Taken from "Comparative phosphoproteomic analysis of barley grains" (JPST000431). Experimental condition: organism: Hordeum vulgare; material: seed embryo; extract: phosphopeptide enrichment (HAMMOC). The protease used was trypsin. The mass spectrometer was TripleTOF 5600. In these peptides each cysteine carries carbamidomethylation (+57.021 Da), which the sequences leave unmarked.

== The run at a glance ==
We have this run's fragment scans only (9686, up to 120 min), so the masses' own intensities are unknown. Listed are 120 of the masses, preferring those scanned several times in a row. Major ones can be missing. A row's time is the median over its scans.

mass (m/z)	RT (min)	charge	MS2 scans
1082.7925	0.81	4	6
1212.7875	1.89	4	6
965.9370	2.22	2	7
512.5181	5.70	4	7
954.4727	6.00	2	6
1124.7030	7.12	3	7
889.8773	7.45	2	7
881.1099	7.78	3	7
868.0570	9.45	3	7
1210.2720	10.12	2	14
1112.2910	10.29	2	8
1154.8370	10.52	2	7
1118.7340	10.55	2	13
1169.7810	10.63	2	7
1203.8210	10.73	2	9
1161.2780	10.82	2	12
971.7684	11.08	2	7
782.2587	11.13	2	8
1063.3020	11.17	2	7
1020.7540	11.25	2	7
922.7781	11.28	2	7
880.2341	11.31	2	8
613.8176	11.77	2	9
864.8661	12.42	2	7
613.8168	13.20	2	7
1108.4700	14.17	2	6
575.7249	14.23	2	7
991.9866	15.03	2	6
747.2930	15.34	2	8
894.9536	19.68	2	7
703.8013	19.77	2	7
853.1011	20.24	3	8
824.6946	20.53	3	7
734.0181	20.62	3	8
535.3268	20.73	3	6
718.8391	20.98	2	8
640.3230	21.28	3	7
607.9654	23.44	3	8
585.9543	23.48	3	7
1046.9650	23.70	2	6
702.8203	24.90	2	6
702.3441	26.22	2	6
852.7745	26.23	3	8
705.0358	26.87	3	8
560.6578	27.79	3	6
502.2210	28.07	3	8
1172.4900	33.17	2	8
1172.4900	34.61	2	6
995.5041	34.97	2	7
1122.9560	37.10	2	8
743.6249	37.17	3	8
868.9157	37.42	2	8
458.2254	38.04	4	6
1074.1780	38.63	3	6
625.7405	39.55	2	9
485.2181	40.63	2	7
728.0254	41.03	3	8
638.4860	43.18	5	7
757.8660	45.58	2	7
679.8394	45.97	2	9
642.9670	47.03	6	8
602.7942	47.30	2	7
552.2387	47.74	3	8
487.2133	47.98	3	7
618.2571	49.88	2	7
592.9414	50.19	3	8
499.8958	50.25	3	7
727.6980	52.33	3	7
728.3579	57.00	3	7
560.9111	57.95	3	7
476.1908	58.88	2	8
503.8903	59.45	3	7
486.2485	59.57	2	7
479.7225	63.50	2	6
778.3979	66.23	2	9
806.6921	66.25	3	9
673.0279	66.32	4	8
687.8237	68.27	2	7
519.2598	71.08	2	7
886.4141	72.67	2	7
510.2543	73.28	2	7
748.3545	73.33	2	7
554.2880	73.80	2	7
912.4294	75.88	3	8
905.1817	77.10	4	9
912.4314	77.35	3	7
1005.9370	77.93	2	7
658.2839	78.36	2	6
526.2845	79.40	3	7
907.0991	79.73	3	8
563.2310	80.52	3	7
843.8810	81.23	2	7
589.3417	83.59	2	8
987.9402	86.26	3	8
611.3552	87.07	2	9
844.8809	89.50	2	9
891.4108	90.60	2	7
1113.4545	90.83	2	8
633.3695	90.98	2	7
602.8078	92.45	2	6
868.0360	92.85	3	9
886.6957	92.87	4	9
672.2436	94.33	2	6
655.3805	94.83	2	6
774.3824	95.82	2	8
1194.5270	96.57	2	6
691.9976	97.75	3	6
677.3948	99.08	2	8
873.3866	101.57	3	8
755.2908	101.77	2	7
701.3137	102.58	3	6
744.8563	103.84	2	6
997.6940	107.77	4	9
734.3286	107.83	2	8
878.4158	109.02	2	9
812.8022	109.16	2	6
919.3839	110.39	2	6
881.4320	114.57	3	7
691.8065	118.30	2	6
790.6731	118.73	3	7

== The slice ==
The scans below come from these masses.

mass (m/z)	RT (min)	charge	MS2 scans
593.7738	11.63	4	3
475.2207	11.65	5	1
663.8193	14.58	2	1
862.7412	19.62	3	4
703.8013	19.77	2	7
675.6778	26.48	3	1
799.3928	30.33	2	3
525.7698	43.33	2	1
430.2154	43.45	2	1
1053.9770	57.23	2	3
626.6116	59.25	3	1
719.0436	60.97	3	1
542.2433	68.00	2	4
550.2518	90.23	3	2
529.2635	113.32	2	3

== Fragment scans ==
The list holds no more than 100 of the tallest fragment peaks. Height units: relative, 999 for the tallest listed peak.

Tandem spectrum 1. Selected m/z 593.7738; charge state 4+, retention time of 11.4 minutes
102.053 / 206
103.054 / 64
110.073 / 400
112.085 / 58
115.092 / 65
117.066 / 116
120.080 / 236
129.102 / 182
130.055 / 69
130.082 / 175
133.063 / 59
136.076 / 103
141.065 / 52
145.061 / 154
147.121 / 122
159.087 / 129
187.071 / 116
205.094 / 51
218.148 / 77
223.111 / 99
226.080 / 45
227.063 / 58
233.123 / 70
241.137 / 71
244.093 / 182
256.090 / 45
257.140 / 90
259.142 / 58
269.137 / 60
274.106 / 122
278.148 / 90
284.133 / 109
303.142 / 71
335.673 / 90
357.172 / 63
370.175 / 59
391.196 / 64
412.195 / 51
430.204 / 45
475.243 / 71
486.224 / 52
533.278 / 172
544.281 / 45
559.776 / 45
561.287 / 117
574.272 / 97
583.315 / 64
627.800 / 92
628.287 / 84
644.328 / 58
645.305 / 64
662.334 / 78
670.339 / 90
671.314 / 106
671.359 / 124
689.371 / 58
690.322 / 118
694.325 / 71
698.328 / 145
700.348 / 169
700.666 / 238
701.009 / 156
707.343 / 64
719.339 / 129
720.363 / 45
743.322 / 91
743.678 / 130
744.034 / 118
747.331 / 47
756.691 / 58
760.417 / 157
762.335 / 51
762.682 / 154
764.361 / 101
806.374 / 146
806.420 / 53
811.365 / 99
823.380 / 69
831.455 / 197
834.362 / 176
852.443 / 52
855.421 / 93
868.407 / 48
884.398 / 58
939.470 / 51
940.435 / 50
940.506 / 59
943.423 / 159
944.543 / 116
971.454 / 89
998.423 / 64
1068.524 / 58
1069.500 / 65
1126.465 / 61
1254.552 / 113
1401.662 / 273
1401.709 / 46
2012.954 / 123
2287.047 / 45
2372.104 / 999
ID: SGESGRPYHFGEESYREWAK (confidence 99%)
Peak assignments:
imm. H 110.073
a2 117.066
imm. F 120.080
y1-H2O 129.102
imm. Y 136.076
b2 145.061
y2 218.148
b3-H2O 256.090
b3 274.106
internal ESGR 430.204
b9(2+) 486.224
y4 533.278
b6 574.272
y10(2+) 627.800
b7 671.314
y5-H2O 671.359
y5 689.371
y19(3+) 762.335
b8 834.362
y6 852.443
y7 939.470
b9 971.454
y8 1068.524
y10 1254.552
y11 1401.662

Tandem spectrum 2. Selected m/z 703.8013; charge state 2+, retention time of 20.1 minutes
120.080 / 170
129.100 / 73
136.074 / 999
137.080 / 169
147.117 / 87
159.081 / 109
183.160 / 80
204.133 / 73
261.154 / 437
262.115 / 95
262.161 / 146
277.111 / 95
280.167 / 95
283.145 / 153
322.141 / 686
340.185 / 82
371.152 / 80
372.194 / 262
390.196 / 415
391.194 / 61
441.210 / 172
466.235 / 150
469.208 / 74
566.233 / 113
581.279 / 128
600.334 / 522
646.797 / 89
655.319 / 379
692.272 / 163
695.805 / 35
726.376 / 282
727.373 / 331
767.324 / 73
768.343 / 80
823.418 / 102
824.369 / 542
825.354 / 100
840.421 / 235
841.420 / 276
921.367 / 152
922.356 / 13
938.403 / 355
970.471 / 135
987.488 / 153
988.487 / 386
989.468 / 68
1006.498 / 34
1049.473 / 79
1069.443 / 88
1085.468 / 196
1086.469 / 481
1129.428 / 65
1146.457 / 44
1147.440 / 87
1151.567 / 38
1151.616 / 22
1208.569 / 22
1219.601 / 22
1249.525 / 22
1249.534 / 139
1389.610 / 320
ID: TGYFNGS[Phospho]PLEGGK (confidence 99%)
Peak assignments:
imm. F 120.080
imm. Y 136.074
y2 204.133
y3 261.154
b3 322.141
internal PLE 340.185
y4-H2O 372.194
y4 390.196
b4 469.208
b5-NH3 566.233
y6 600.334
y8-H3PO4 726.376
y7 767.324
y8 824.369
y9-H3PO4 840.421
y9-NH3 921.367
y9 938.403
y10-H3PO4 987.488
y10 1085.468
b10-NH3 1129.428
b10 1146.457

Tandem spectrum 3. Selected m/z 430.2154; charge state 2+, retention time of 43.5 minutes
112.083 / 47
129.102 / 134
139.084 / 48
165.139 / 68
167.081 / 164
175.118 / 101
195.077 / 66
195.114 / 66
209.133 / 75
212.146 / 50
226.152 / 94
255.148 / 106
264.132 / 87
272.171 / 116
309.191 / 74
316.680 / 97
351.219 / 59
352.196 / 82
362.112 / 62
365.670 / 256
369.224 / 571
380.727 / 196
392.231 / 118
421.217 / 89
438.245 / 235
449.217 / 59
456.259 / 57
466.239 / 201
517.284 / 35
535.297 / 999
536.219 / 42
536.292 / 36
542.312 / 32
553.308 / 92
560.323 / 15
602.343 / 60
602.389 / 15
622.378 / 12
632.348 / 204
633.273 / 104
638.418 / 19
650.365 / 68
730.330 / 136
ID: KPPS[Phospho]PPR picked at isotope +1 (confidence 99%)
Peak assignments:
y1 175.118
internal PP 195.114
b2 226.152
y2-NH3 255.148
y2 272.171
y6-H3PO4(2+) 316.680
y3-NH3 352.196
internal PPS[Phospho] 362.112
y6(2+) 365.670
y3 369.224
precursor-H3PO4(2+) 380.727
b4-H3PO4 392.231
y4-H3PO4 438.245
y5-H3PO4 535.297
y4 536.219
y6-H3PO4 632.348
y5 633.273
y6 730.330

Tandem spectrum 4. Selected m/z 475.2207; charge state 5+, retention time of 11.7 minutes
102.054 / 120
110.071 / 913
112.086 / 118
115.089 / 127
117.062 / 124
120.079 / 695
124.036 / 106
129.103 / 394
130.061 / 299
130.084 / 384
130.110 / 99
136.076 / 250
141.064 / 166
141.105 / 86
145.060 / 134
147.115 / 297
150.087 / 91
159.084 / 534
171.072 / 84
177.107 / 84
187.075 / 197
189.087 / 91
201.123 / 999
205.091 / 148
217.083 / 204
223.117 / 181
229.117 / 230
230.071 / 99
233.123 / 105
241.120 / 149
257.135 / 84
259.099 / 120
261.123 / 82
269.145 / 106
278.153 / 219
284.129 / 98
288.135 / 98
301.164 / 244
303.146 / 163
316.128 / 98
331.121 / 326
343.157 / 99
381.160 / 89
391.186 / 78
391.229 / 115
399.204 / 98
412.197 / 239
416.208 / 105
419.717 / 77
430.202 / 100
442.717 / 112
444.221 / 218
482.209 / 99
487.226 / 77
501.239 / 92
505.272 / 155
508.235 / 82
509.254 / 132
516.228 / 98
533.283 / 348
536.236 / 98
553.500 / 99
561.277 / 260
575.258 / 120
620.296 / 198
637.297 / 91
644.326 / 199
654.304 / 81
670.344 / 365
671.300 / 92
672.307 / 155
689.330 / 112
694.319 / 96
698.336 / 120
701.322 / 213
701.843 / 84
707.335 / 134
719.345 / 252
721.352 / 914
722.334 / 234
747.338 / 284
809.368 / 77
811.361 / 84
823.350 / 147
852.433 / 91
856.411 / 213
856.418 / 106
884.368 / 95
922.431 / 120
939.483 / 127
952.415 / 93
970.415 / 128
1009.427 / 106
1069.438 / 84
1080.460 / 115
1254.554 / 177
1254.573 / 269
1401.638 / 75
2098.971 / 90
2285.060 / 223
The same neutral mass as scan 1, at another charge and at about the same time. The peaks in common include that scan's b2, b7, y6, y7, y10 and y11.
ID: SGESGRPYHFGEESYREWAK (confidence 90%)
Peak assignments:
imm. E 102.054
imm. H 110.071
imm. R-NH3 112.086
imm. F 120.079
y1-H2O 129.103
y1-NH3 130.084
imm. Y 136.076
b2 145.060
y1 147.115
y2-NH3 201.123
internal SGR 301.164
internal GESG 331.121
internal ESGR 430.202
b7 671.300
y11(2+) 701.322
y6 852.433
y7-NH3 922.431
y7 939.483
b18-NH3(2+) 1069.438
y10 1254.573
y11 1401.638
y17 2098.971
y19 2285.060

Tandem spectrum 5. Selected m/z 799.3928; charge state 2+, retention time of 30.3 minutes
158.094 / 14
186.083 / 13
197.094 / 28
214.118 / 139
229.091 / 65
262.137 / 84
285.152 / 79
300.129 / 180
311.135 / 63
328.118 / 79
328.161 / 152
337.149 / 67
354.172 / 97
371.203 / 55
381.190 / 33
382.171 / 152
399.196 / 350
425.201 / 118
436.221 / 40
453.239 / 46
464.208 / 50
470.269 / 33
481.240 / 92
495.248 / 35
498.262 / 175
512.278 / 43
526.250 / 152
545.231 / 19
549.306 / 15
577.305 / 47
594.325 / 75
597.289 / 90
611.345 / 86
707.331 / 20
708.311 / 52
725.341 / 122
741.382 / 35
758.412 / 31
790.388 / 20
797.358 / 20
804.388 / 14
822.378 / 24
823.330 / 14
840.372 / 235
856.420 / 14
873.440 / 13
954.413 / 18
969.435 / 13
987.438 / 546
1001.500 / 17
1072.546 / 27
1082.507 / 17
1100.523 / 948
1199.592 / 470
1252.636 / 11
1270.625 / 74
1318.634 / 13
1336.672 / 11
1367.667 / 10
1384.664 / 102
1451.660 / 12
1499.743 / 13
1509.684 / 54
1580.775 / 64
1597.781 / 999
ID: VNNAVLFDQATYDK (confidence 99%)
Peak assignments:
b2-NH3 197.094
b2 214.118
internal NN 229.091
y2 262.137
internal NAV 285.152
internal NNA 300.129
b3-NH3 311.135
b3 328.161
a4 371.203
b4-H2O 381.190
b4-NH3 382.171
b4 399.196
y3 425.201
internal QATY 464.208
a5 470.269
b5-NH3 481.240
b5 498.262
y4 526.250
b6-NH3 594.325
y5 597.289
b6 611.345
y6-H2O 707.331
y6-NH3 708.311
y6 725.341
b7-NH3 741.382
b7 758.412
precursor-H2O(2+) 790.388
y7 840.372
b8-NH3 856.420
b8 873.440
y8-H2O 969.435
y8 987.438
b9 1001.500
b10 1072.546
y9-H2O 1082.507
y9 1100.523
y10 1199.592
y11-H2O 1252.636
y11 1270.625
b12-H2O 1318.634
y12 1384.664
b13 1451.660
precursor 1597.781

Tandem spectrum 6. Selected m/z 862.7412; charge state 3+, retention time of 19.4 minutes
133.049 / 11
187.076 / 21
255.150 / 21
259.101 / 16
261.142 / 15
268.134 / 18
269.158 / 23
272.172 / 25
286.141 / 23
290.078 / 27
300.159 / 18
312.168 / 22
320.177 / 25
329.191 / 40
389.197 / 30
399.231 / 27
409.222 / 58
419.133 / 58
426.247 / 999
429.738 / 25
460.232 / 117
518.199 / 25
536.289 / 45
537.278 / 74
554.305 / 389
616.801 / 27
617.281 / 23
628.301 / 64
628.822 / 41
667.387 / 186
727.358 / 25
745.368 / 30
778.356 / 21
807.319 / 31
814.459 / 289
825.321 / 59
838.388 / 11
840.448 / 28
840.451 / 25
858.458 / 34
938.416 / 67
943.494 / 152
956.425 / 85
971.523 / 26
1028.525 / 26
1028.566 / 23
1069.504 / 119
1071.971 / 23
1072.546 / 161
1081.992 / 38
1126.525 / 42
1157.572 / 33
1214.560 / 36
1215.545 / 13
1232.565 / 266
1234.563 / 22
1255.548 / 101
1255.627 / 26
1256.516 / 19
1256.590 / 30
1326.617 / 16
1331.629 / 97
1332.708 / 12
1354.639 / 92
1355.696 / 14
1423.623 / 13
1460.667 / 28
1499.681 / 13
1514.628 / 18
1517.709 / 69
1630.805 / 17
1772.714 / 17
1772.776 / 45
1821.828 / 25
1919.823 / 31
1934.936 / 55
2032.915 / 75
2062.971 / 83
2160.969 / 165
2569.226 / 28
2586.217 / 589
ID: YRS[Phospho]APSTLLGEVCEEFLQPGPR (confidence 90%); else YRSAPS[Phospho]TLLGEVCEEFLQPGPR (confidence 5%)
Same sequence; the site is what is uncertain.
Peak assignments under the best match:
y2-NH3 255.150
y2 272.172
internal PST 286.141
y3-NH3 312.168
b2 320.177
y3 329.191
b3-H3PO4 389.197
y4-NH3 409.222
y4 426.247
b4-H3PO4 460.232
y5-NH3 537.278
y5 554.305
y10(2+) 616.801
b11(2+) 628.301
y6 667.387
b7-H3PO4 745.368
y7 814.459
b7-H2O 825.321
b8-H3PO4 858.458
b8-H2O 938.416
y8 943.494
b8 956.425
b9-H3PO4 971.523
b10-H3PO4 1028.566
b9 1069.504
b18-H2O(2+) 1071.971
y9 1072.546
b10 1126.525
b21-H3PO4(2+) 1157.572
y10-H2O 1214.560
y10-NH3 1215.545
y10 1232.565
b11 1255.548
y11 1331.629
b12 1354.639
y12 1460.667
y13-H2O 1499.681
y13 1517.709
y14 1630.805
b15 1772.776
b16-H3PO4 1821.828
b16 1919.823
b17-H3PO4 1934.936
b17 2032.915
b18-H3PO4 2062.971
b18 2160.969
precursor 2586.217

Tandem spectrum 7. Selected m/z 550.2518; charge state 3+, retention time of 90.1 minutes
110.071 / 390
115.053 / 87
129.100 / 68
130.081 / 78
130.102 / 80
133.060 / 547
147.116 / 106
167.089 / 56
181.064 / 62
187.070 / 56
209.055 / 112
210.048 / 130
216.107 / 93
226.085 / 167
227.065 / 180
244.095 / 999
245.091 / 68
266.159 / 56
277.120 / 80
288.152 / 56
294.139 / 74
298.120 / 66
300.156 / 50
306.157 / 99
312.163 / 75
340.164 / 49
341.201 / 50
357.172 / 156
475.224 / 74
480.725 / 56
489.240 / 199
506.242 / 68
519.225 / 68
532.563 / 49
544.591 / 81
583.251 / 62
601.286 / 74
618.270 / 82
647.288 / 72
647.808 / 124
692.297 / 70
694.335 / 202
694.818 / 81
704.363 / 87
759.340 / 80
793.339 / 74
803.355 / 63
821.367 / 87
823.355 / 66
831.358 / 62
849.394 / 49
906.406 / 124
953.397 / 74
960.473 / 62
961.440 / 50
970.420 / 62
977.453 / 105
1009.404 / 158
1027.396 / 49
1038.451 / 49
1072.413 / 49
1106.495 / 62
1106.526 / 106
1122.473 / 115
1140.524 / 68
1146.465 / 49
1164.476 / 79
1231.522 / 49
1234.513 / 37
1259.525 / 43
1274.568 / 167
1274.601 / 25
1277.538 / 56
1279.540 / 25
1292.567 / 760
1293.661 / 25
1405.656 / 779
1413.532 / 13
ID: DQLGEEGYREMGHK (confidence 90%)
Peak assignments:
imm. H 110.071
internal GE 187.070
b2-H2O 226.085
b2-NH3 227.065
b2 244.095
y2-H2O 266.159
internal LGE 300.156
b3 357.172
y8-NH3(2+) 480.725
y8(2+) 489.240
y5 601.286
y10(2+) 618.270
y12-H2O(2+) 694.335
y12-NH3(2+) 694.818
y8 977.453
y9 1106.495
y11-H2O 1274.568
y11 1292.567
y12 1405.656

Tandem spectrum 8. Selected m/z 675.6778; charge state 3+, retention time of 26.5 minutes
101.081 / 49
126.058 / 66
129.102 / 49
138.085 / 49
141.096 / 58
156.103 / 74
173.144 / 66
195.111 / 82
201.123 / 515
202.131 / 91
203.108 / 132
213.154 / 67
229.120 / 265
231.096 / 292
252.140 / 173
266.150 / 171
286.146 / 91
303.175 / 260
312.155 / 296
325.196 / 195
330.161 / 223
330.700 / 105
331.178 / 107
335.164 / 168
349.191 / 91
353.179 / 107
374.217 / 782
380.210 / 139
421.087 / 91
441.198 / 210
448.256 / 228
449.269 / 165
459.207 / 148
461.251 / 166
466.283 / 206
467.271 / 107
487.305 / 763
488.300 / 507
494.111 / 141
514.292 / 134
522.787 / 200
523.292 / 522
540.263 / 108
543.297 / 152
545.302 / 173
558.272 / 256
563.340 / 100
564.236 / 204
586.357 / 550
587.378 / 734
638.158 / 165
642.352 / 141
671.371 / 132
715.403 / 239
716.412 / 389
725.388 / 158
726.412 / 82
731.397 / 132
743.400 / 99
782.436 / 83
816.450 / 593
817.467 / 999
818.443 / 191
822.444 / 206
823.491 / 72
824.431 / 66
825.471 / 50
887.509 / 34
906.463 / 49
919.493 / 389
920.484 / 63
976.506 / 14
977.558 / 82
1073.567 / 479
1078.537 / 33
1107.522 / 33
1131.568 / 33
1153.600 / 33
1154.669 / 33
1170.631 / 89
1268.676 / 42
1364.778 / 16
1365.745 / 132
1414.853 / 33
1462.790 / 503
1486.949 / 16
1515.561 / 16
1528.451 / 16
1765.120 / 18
ID: SS[Phospho]PVLPPPPPGPPPPAAQNK (confidence 50%); else S[Phospho]SPVLPPPPPGPPPPAAQNK (confidence 40%)
Same sequence; the site is what is uncertain.
Peak assignments under the best match:
y1-H2O 129.102
y3(2+) 195.111
y5(2+) 266.150
b4-H3PO4 353.179
b5 564.236
y7 725.388
y15(2+) 731.397
y8 822.444
y9 919.493
y10 976.506
y11 1073.567
y12-NH3 1153.600
y12 1170.631

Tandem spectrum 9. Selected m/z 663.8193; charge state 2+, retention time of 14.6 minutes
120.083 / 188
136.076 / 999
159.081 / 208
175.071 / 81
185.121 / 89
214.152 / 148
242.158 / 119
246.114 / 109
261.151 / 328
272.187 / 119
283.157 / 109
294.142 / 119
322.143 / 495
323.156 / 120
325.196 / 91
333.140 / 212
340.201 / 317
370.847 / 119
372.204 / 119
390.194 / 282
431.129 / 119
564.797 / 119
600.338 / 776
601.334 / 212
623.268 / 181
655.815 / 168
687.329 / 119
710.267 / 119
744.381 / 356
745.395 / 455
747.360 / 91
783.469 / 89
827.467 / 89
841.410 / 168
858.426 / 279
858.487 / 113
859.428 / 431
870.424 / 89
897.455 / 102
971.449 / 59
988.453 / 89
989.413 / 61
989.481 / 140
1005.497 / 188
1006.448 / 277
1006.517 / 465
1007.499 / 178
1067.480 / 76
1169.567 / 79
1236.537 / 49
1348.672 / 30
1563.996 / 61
Relative to scan 2, the neutral mass is about 79.96 Da lighter. The peaks in common include that scan's b3, y3, y4 and y6. Shifted by that mass: scan 2's y9 to 858.426, y10 to 1005.497.
ID: TGYFNGSPLEGGK (confidence 99%)
Peak assignments:
imm. F 120.083
imm. Y 136.076
y3 261.151
a3 294.142
b3 322.143
y4 390.194
y6 600.338
b7-NH3 710.267
y8 744.381
y9-NH3 841.410
y9 858.426
y10-NH3 988.453
y10 1005.497

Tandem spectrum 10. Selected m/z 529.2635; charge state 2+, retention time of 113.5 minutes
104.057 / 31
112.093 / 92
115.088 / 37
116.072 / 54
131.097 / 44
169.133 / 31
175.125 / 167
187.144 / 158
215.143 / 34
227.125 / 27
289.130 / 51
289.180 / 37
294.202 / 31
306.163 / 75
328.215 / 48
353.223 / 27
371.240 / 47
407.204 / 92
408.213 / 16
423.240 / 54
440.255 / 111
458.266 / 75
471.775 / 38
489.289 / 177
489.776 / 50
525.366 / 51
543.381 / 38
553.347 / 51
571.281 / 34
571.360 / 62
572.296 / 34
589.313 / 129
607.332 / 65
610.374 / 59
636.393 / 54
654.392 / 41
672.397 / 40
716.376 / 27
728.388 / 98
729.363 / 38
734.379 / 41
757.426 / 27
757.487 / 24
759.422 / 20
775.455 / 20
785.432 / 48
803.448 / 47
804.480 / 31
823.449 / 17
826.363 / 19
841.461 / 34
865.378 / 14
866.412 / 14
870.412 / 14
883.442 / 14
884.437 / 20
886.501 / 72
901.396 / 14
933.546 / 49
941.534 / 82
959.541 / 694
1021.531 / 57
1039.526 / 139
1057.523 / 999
ID: TLRSLT[Phospho]MR (confidence 60%); else TLRS[Phospho]LTMR (confidence 40%)
Same sequence; the site is what is uncertain.
Peak assignments under the best match:
a2 187.144
b2 215.143
y2-NH3 289.130
y2 306.163
b3-H2O 353.223
b3 371.240
b4-H2O 440.255
b4 458.266
b5-H2O 553.347
b5 571.360
y5-H3PO4 589.313
b6-H3PO4 654.392
b6-H2O 734.379
b7-H3PO4 785.432
y6-NH3 826.363
precursor 1057.523

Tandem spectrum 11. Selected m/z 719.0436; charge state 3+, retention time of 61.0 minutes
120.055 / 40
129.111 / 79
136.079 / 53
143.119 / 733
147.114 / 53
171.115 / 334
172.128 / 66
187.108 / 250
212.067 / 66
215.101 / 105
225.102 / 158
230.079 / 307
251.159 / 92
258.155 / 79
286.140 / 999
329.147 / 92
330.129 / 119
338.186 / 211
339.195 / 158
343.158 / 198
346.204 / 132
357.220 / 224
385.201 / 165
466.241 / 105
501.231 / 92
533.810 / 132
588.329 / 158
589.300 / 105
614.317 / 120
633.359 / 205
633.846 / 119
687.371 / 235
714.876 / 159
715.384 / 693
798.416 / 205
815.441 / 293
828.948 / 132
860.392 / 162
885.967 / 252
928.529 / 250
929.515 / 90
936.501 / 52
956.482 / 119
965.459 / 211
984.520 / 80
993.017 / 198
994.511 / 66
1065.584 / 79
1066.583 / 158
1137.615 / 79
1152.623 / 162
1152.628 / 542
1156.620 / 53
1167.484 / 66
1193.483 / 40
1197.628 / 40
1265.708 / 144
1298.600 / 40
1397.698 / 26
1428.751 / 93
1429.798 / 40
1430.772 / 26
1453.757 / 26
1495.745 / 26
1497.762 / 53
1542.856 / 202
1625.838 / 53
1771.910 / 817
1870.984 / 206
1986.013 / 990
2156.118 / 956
ID: GLDVDNLYISHIQVNQAQK (confidence 99%)
Peak assignments:
imm. Y 136.079
a2 143.119
y1 147.114
b2 171.115
b3 286.140
internal VDN 329.147
internal DVD 330.129
internal ISH 338.186
y3 346.204
b4 385.201
internal SHIQ 466.241
b11(2+) 614.317
y11(2+) 633.359
y6 687.371
y12(2+) 714.876
y7-NH3 798.416
y7 815.441
y15(2+) 885.967
y8 928.529
y17(2+) 993.017
y9 1065.584
y10 1152.623
y11 1265.708
y12 1428.751

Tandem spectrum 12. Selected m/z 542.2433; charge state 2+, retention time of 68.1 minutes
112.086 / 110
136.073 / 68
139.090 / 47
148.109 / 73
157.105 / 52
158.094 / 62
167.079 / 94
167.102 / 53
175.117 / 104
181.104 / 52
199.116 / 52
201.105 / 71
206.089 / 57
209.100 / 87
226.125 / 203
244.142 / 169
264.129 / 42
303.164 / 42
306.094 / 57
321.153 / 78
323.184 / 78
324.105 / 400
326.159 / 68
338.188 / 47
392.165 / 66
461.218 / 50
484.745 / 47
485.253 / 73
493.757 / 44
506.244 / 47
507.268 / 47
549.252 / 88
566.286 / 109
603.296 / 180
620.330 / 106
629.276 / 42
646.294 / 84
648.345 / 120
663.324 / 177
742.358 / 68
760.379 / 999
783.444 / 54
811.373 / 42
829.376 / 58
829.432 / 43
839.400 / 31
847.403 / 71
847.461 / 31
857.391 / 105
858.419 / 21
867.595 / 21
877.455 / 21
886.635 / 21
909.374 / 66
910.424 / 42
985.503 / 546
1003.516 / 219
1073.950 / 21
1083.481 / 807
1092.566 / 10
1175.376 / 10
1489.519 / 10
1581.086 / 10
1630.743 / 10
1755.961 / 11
ID: RS[Phospho]PPPMYR (confidence 99%)
Peak assignments:
imm. R-NH3 112.086
imm. Y 136.073
y1-NH3 158.094
y1 175.117
b2-H2O 306.094
y2-NH3 321.153
b3-H3PO4 323.184
b2 324.105
y2 338.188
internal PMY 392.165
y4-NH3 549.252
y4 566.286
y5-NH3 646.294
y5 663.324
y6 760.379
b7 909.374
precursor 1083.481

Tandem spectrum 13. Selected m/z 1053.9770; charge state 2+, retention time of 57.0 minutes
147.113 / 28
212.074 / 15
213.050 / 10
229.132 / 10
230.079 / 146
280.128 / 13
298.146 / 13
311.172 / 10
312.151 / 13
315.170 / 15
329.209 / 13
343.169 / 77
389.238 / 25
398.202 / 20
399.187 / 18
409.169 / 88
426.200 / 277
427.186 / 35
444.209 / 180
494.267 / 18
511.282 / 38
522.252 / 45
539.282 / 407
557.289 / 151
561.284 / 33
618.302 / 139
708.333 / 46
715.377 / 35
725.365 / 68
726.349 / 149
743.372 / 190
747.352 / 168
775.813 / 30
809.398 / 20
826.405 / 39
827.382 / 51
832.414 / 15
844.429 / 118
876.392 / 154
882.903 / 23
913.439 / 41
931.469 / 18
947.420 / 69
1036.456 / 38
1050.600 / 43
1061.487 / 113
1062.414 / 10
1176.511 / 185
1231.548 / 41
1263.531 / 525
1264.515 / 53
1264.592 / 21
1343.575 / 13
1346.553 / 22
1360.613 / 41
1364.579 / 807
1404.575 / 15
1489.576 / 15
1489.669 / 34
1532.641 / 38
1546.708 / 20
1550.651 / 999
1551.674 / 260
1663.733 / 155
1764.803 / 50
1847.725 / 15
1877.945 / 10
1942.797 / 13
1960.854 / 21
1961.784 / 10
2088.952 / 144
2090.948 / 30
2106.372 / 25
ID: DNLTLWTSDNAEEGGDEIK (confidence 99%)
Peak assignments:
y1 147.113
b2-NH3 213.050
b2 230.079
a3 315.170
y3 389.238
b4-H2O 426.200
b4-NH3 427.186
b4 444.209
b5-H2O 539.282
b5 557.289
y5 561.284
y6 618.302
a6 715.377
b6-H2O 725.365
b6-NH3 726.349
b6 743.372
y7 747.352
b7-H2O 826.405
b7-NH3 827.382
b7 844.429
y8 876.392
y16(2+) 882.903
b8-H2O 913.439
b8 931.469
y9 947.420
y10 1061.487
y11 1176.511
b11 1231.548
y12 1263.531
b12-NH3 1343.575
y13-H2O 1346.553
b12 1360.613
y13 1364.579
b13 1489.669
y14-H2O 1532.641
y14 1550.651
y15 1663.733
y16 1764.803
b17 1847.725
b18-H2O 1942.797
b18 1960.854

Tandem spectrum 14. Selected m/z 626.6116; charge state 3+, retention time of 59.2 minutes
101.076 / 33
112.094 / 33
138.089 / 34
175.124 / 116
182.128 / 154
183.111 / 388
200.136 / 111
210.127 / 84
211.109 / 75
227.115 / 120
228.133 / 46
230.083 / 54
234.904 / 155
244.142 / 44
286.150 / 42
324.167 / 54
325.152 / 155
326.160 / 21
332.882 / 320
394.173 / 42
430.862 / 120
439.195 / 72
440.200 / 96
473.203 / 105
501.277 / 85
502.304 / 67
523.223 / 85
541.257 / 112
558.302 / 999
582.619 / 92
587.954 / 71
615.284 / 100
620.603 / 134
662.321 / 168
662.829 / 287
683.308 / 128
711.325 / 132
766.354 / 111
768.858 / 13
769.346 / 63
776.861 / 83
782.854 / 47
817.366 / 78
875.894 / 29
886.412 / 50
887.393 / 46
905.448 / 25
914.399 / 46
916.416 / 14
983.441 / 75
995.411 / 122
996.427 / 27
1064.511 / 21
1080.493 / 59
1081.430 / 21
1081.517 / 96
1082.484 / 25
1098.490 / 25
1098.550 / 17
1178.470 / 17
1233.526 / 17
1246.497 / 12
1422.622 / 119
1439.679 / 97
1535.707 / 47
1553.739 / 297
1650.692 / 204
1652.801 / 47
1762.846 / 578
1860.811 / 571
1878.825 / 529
ID: QVNDSRPPS[Phospho]SGDGPTQR (confidence 80%); else QVNDSRPPSS[Phospho]GDGPTQR (confidence 15%)
Same sequence; the site is what is uncertain.
Peak assignments under the best match:
a2 200.136
b2-H2O 210.127
b2-NH3 211.109
b2 228.133
y2-NH3 286.150
b3-H2O 324.167
b3-NH3 325.152
b4-H2O 439.195
y4 501.277
y5 558.302
precursor-H2O(3+) 620.603
y13-H3PO4(2+) 662.321
b6-NH3 683.308
y13(2+) 711.325
y15-H3PO4(2+) 776.861
y8 817.366
y9-H3PO4 886.412
y10-H3PO4 983.441
y11-H3PO4 1080.493
y10 1081.430
y11 1178.470
y15 1650.692

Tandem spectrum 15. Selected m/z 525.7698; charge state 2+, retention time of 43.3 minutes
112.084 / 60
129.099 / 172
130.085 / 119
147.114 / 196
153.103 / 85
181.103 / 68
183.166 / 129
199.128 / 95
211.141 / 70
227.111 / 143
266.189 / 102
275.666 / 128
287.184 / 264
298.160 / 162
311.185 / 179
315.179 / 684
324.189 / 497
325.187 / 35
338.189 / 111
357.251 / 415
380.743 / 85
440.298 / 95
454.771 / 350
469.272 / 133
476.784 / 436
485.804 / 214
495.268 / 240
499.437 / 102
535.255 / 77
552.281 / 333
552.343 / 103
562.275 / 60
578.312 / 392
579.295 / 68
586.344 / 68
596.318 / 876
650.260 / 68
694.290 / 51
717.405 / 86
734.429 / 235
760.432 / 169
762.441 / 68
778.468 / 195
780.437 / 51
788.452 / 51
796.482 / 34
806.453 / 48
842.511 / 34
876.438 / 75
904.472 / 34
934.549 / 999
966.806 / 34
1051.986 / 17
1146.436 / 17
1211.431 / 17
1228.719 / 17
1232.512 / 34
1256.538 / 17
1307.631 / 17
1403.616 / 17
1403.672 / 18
ID: RSAPTT[Phospho]PIK (confidence 55%); else RSAPT[Phospho]TPIK (confidence 35%)
Same sequence; the site is what is uncertain.
Peak assignments under the best match:
y1-NH3 130.085
y1 147.114
b2-NH3 227.111
a3 287.184
b3 315.179
y3 357.251
precursor-H3PO4(2+) 476.784
b5-H2O 495.268
b6-H3PO4 596.318
b6 694.290
b8-H3PO4 806.453
y8-H2O 876.438

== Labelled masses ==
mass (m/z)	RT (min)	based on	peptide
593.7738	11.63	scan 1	SGESGRPYHFGEESYREWAK
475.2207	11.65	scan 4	SGESGRPYHFGEESYREWAK
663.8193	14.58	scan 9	TGYFNGSPLEGGK
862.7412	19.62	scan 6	YRS[Phospho]APSTLLGEVCEEFLQPGPR (site uncertain)
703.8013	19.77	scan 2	TGYFNGS[Phospho]PLEGGK
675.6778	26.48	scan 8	SS[Phospho]PVLPPPPPGPPPPAAQNK (site uncertain)
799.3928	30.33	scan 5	VNNAVLFDQATYDK
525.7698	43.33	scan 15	RSAPTT[Phospho]PIK (site uncertain)
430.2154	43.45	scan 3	KPPS[Phospho]PPR picked at isotope +1
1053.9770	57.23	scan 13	DNLTLWTSDNAEEGGDEIK
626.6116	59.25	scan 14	QVNDSRPPS[Phospho]SGDGPTQR (site uncertain)
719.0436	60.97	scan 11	GLDVDNLYISHIQVNQAQK
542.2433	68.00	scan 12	RS[Phospho]PPPMYR
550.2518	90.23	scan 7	DQLGEEGYREMGHK
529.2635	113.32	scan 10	TLRSLT[Phospho]MR (site uncertain)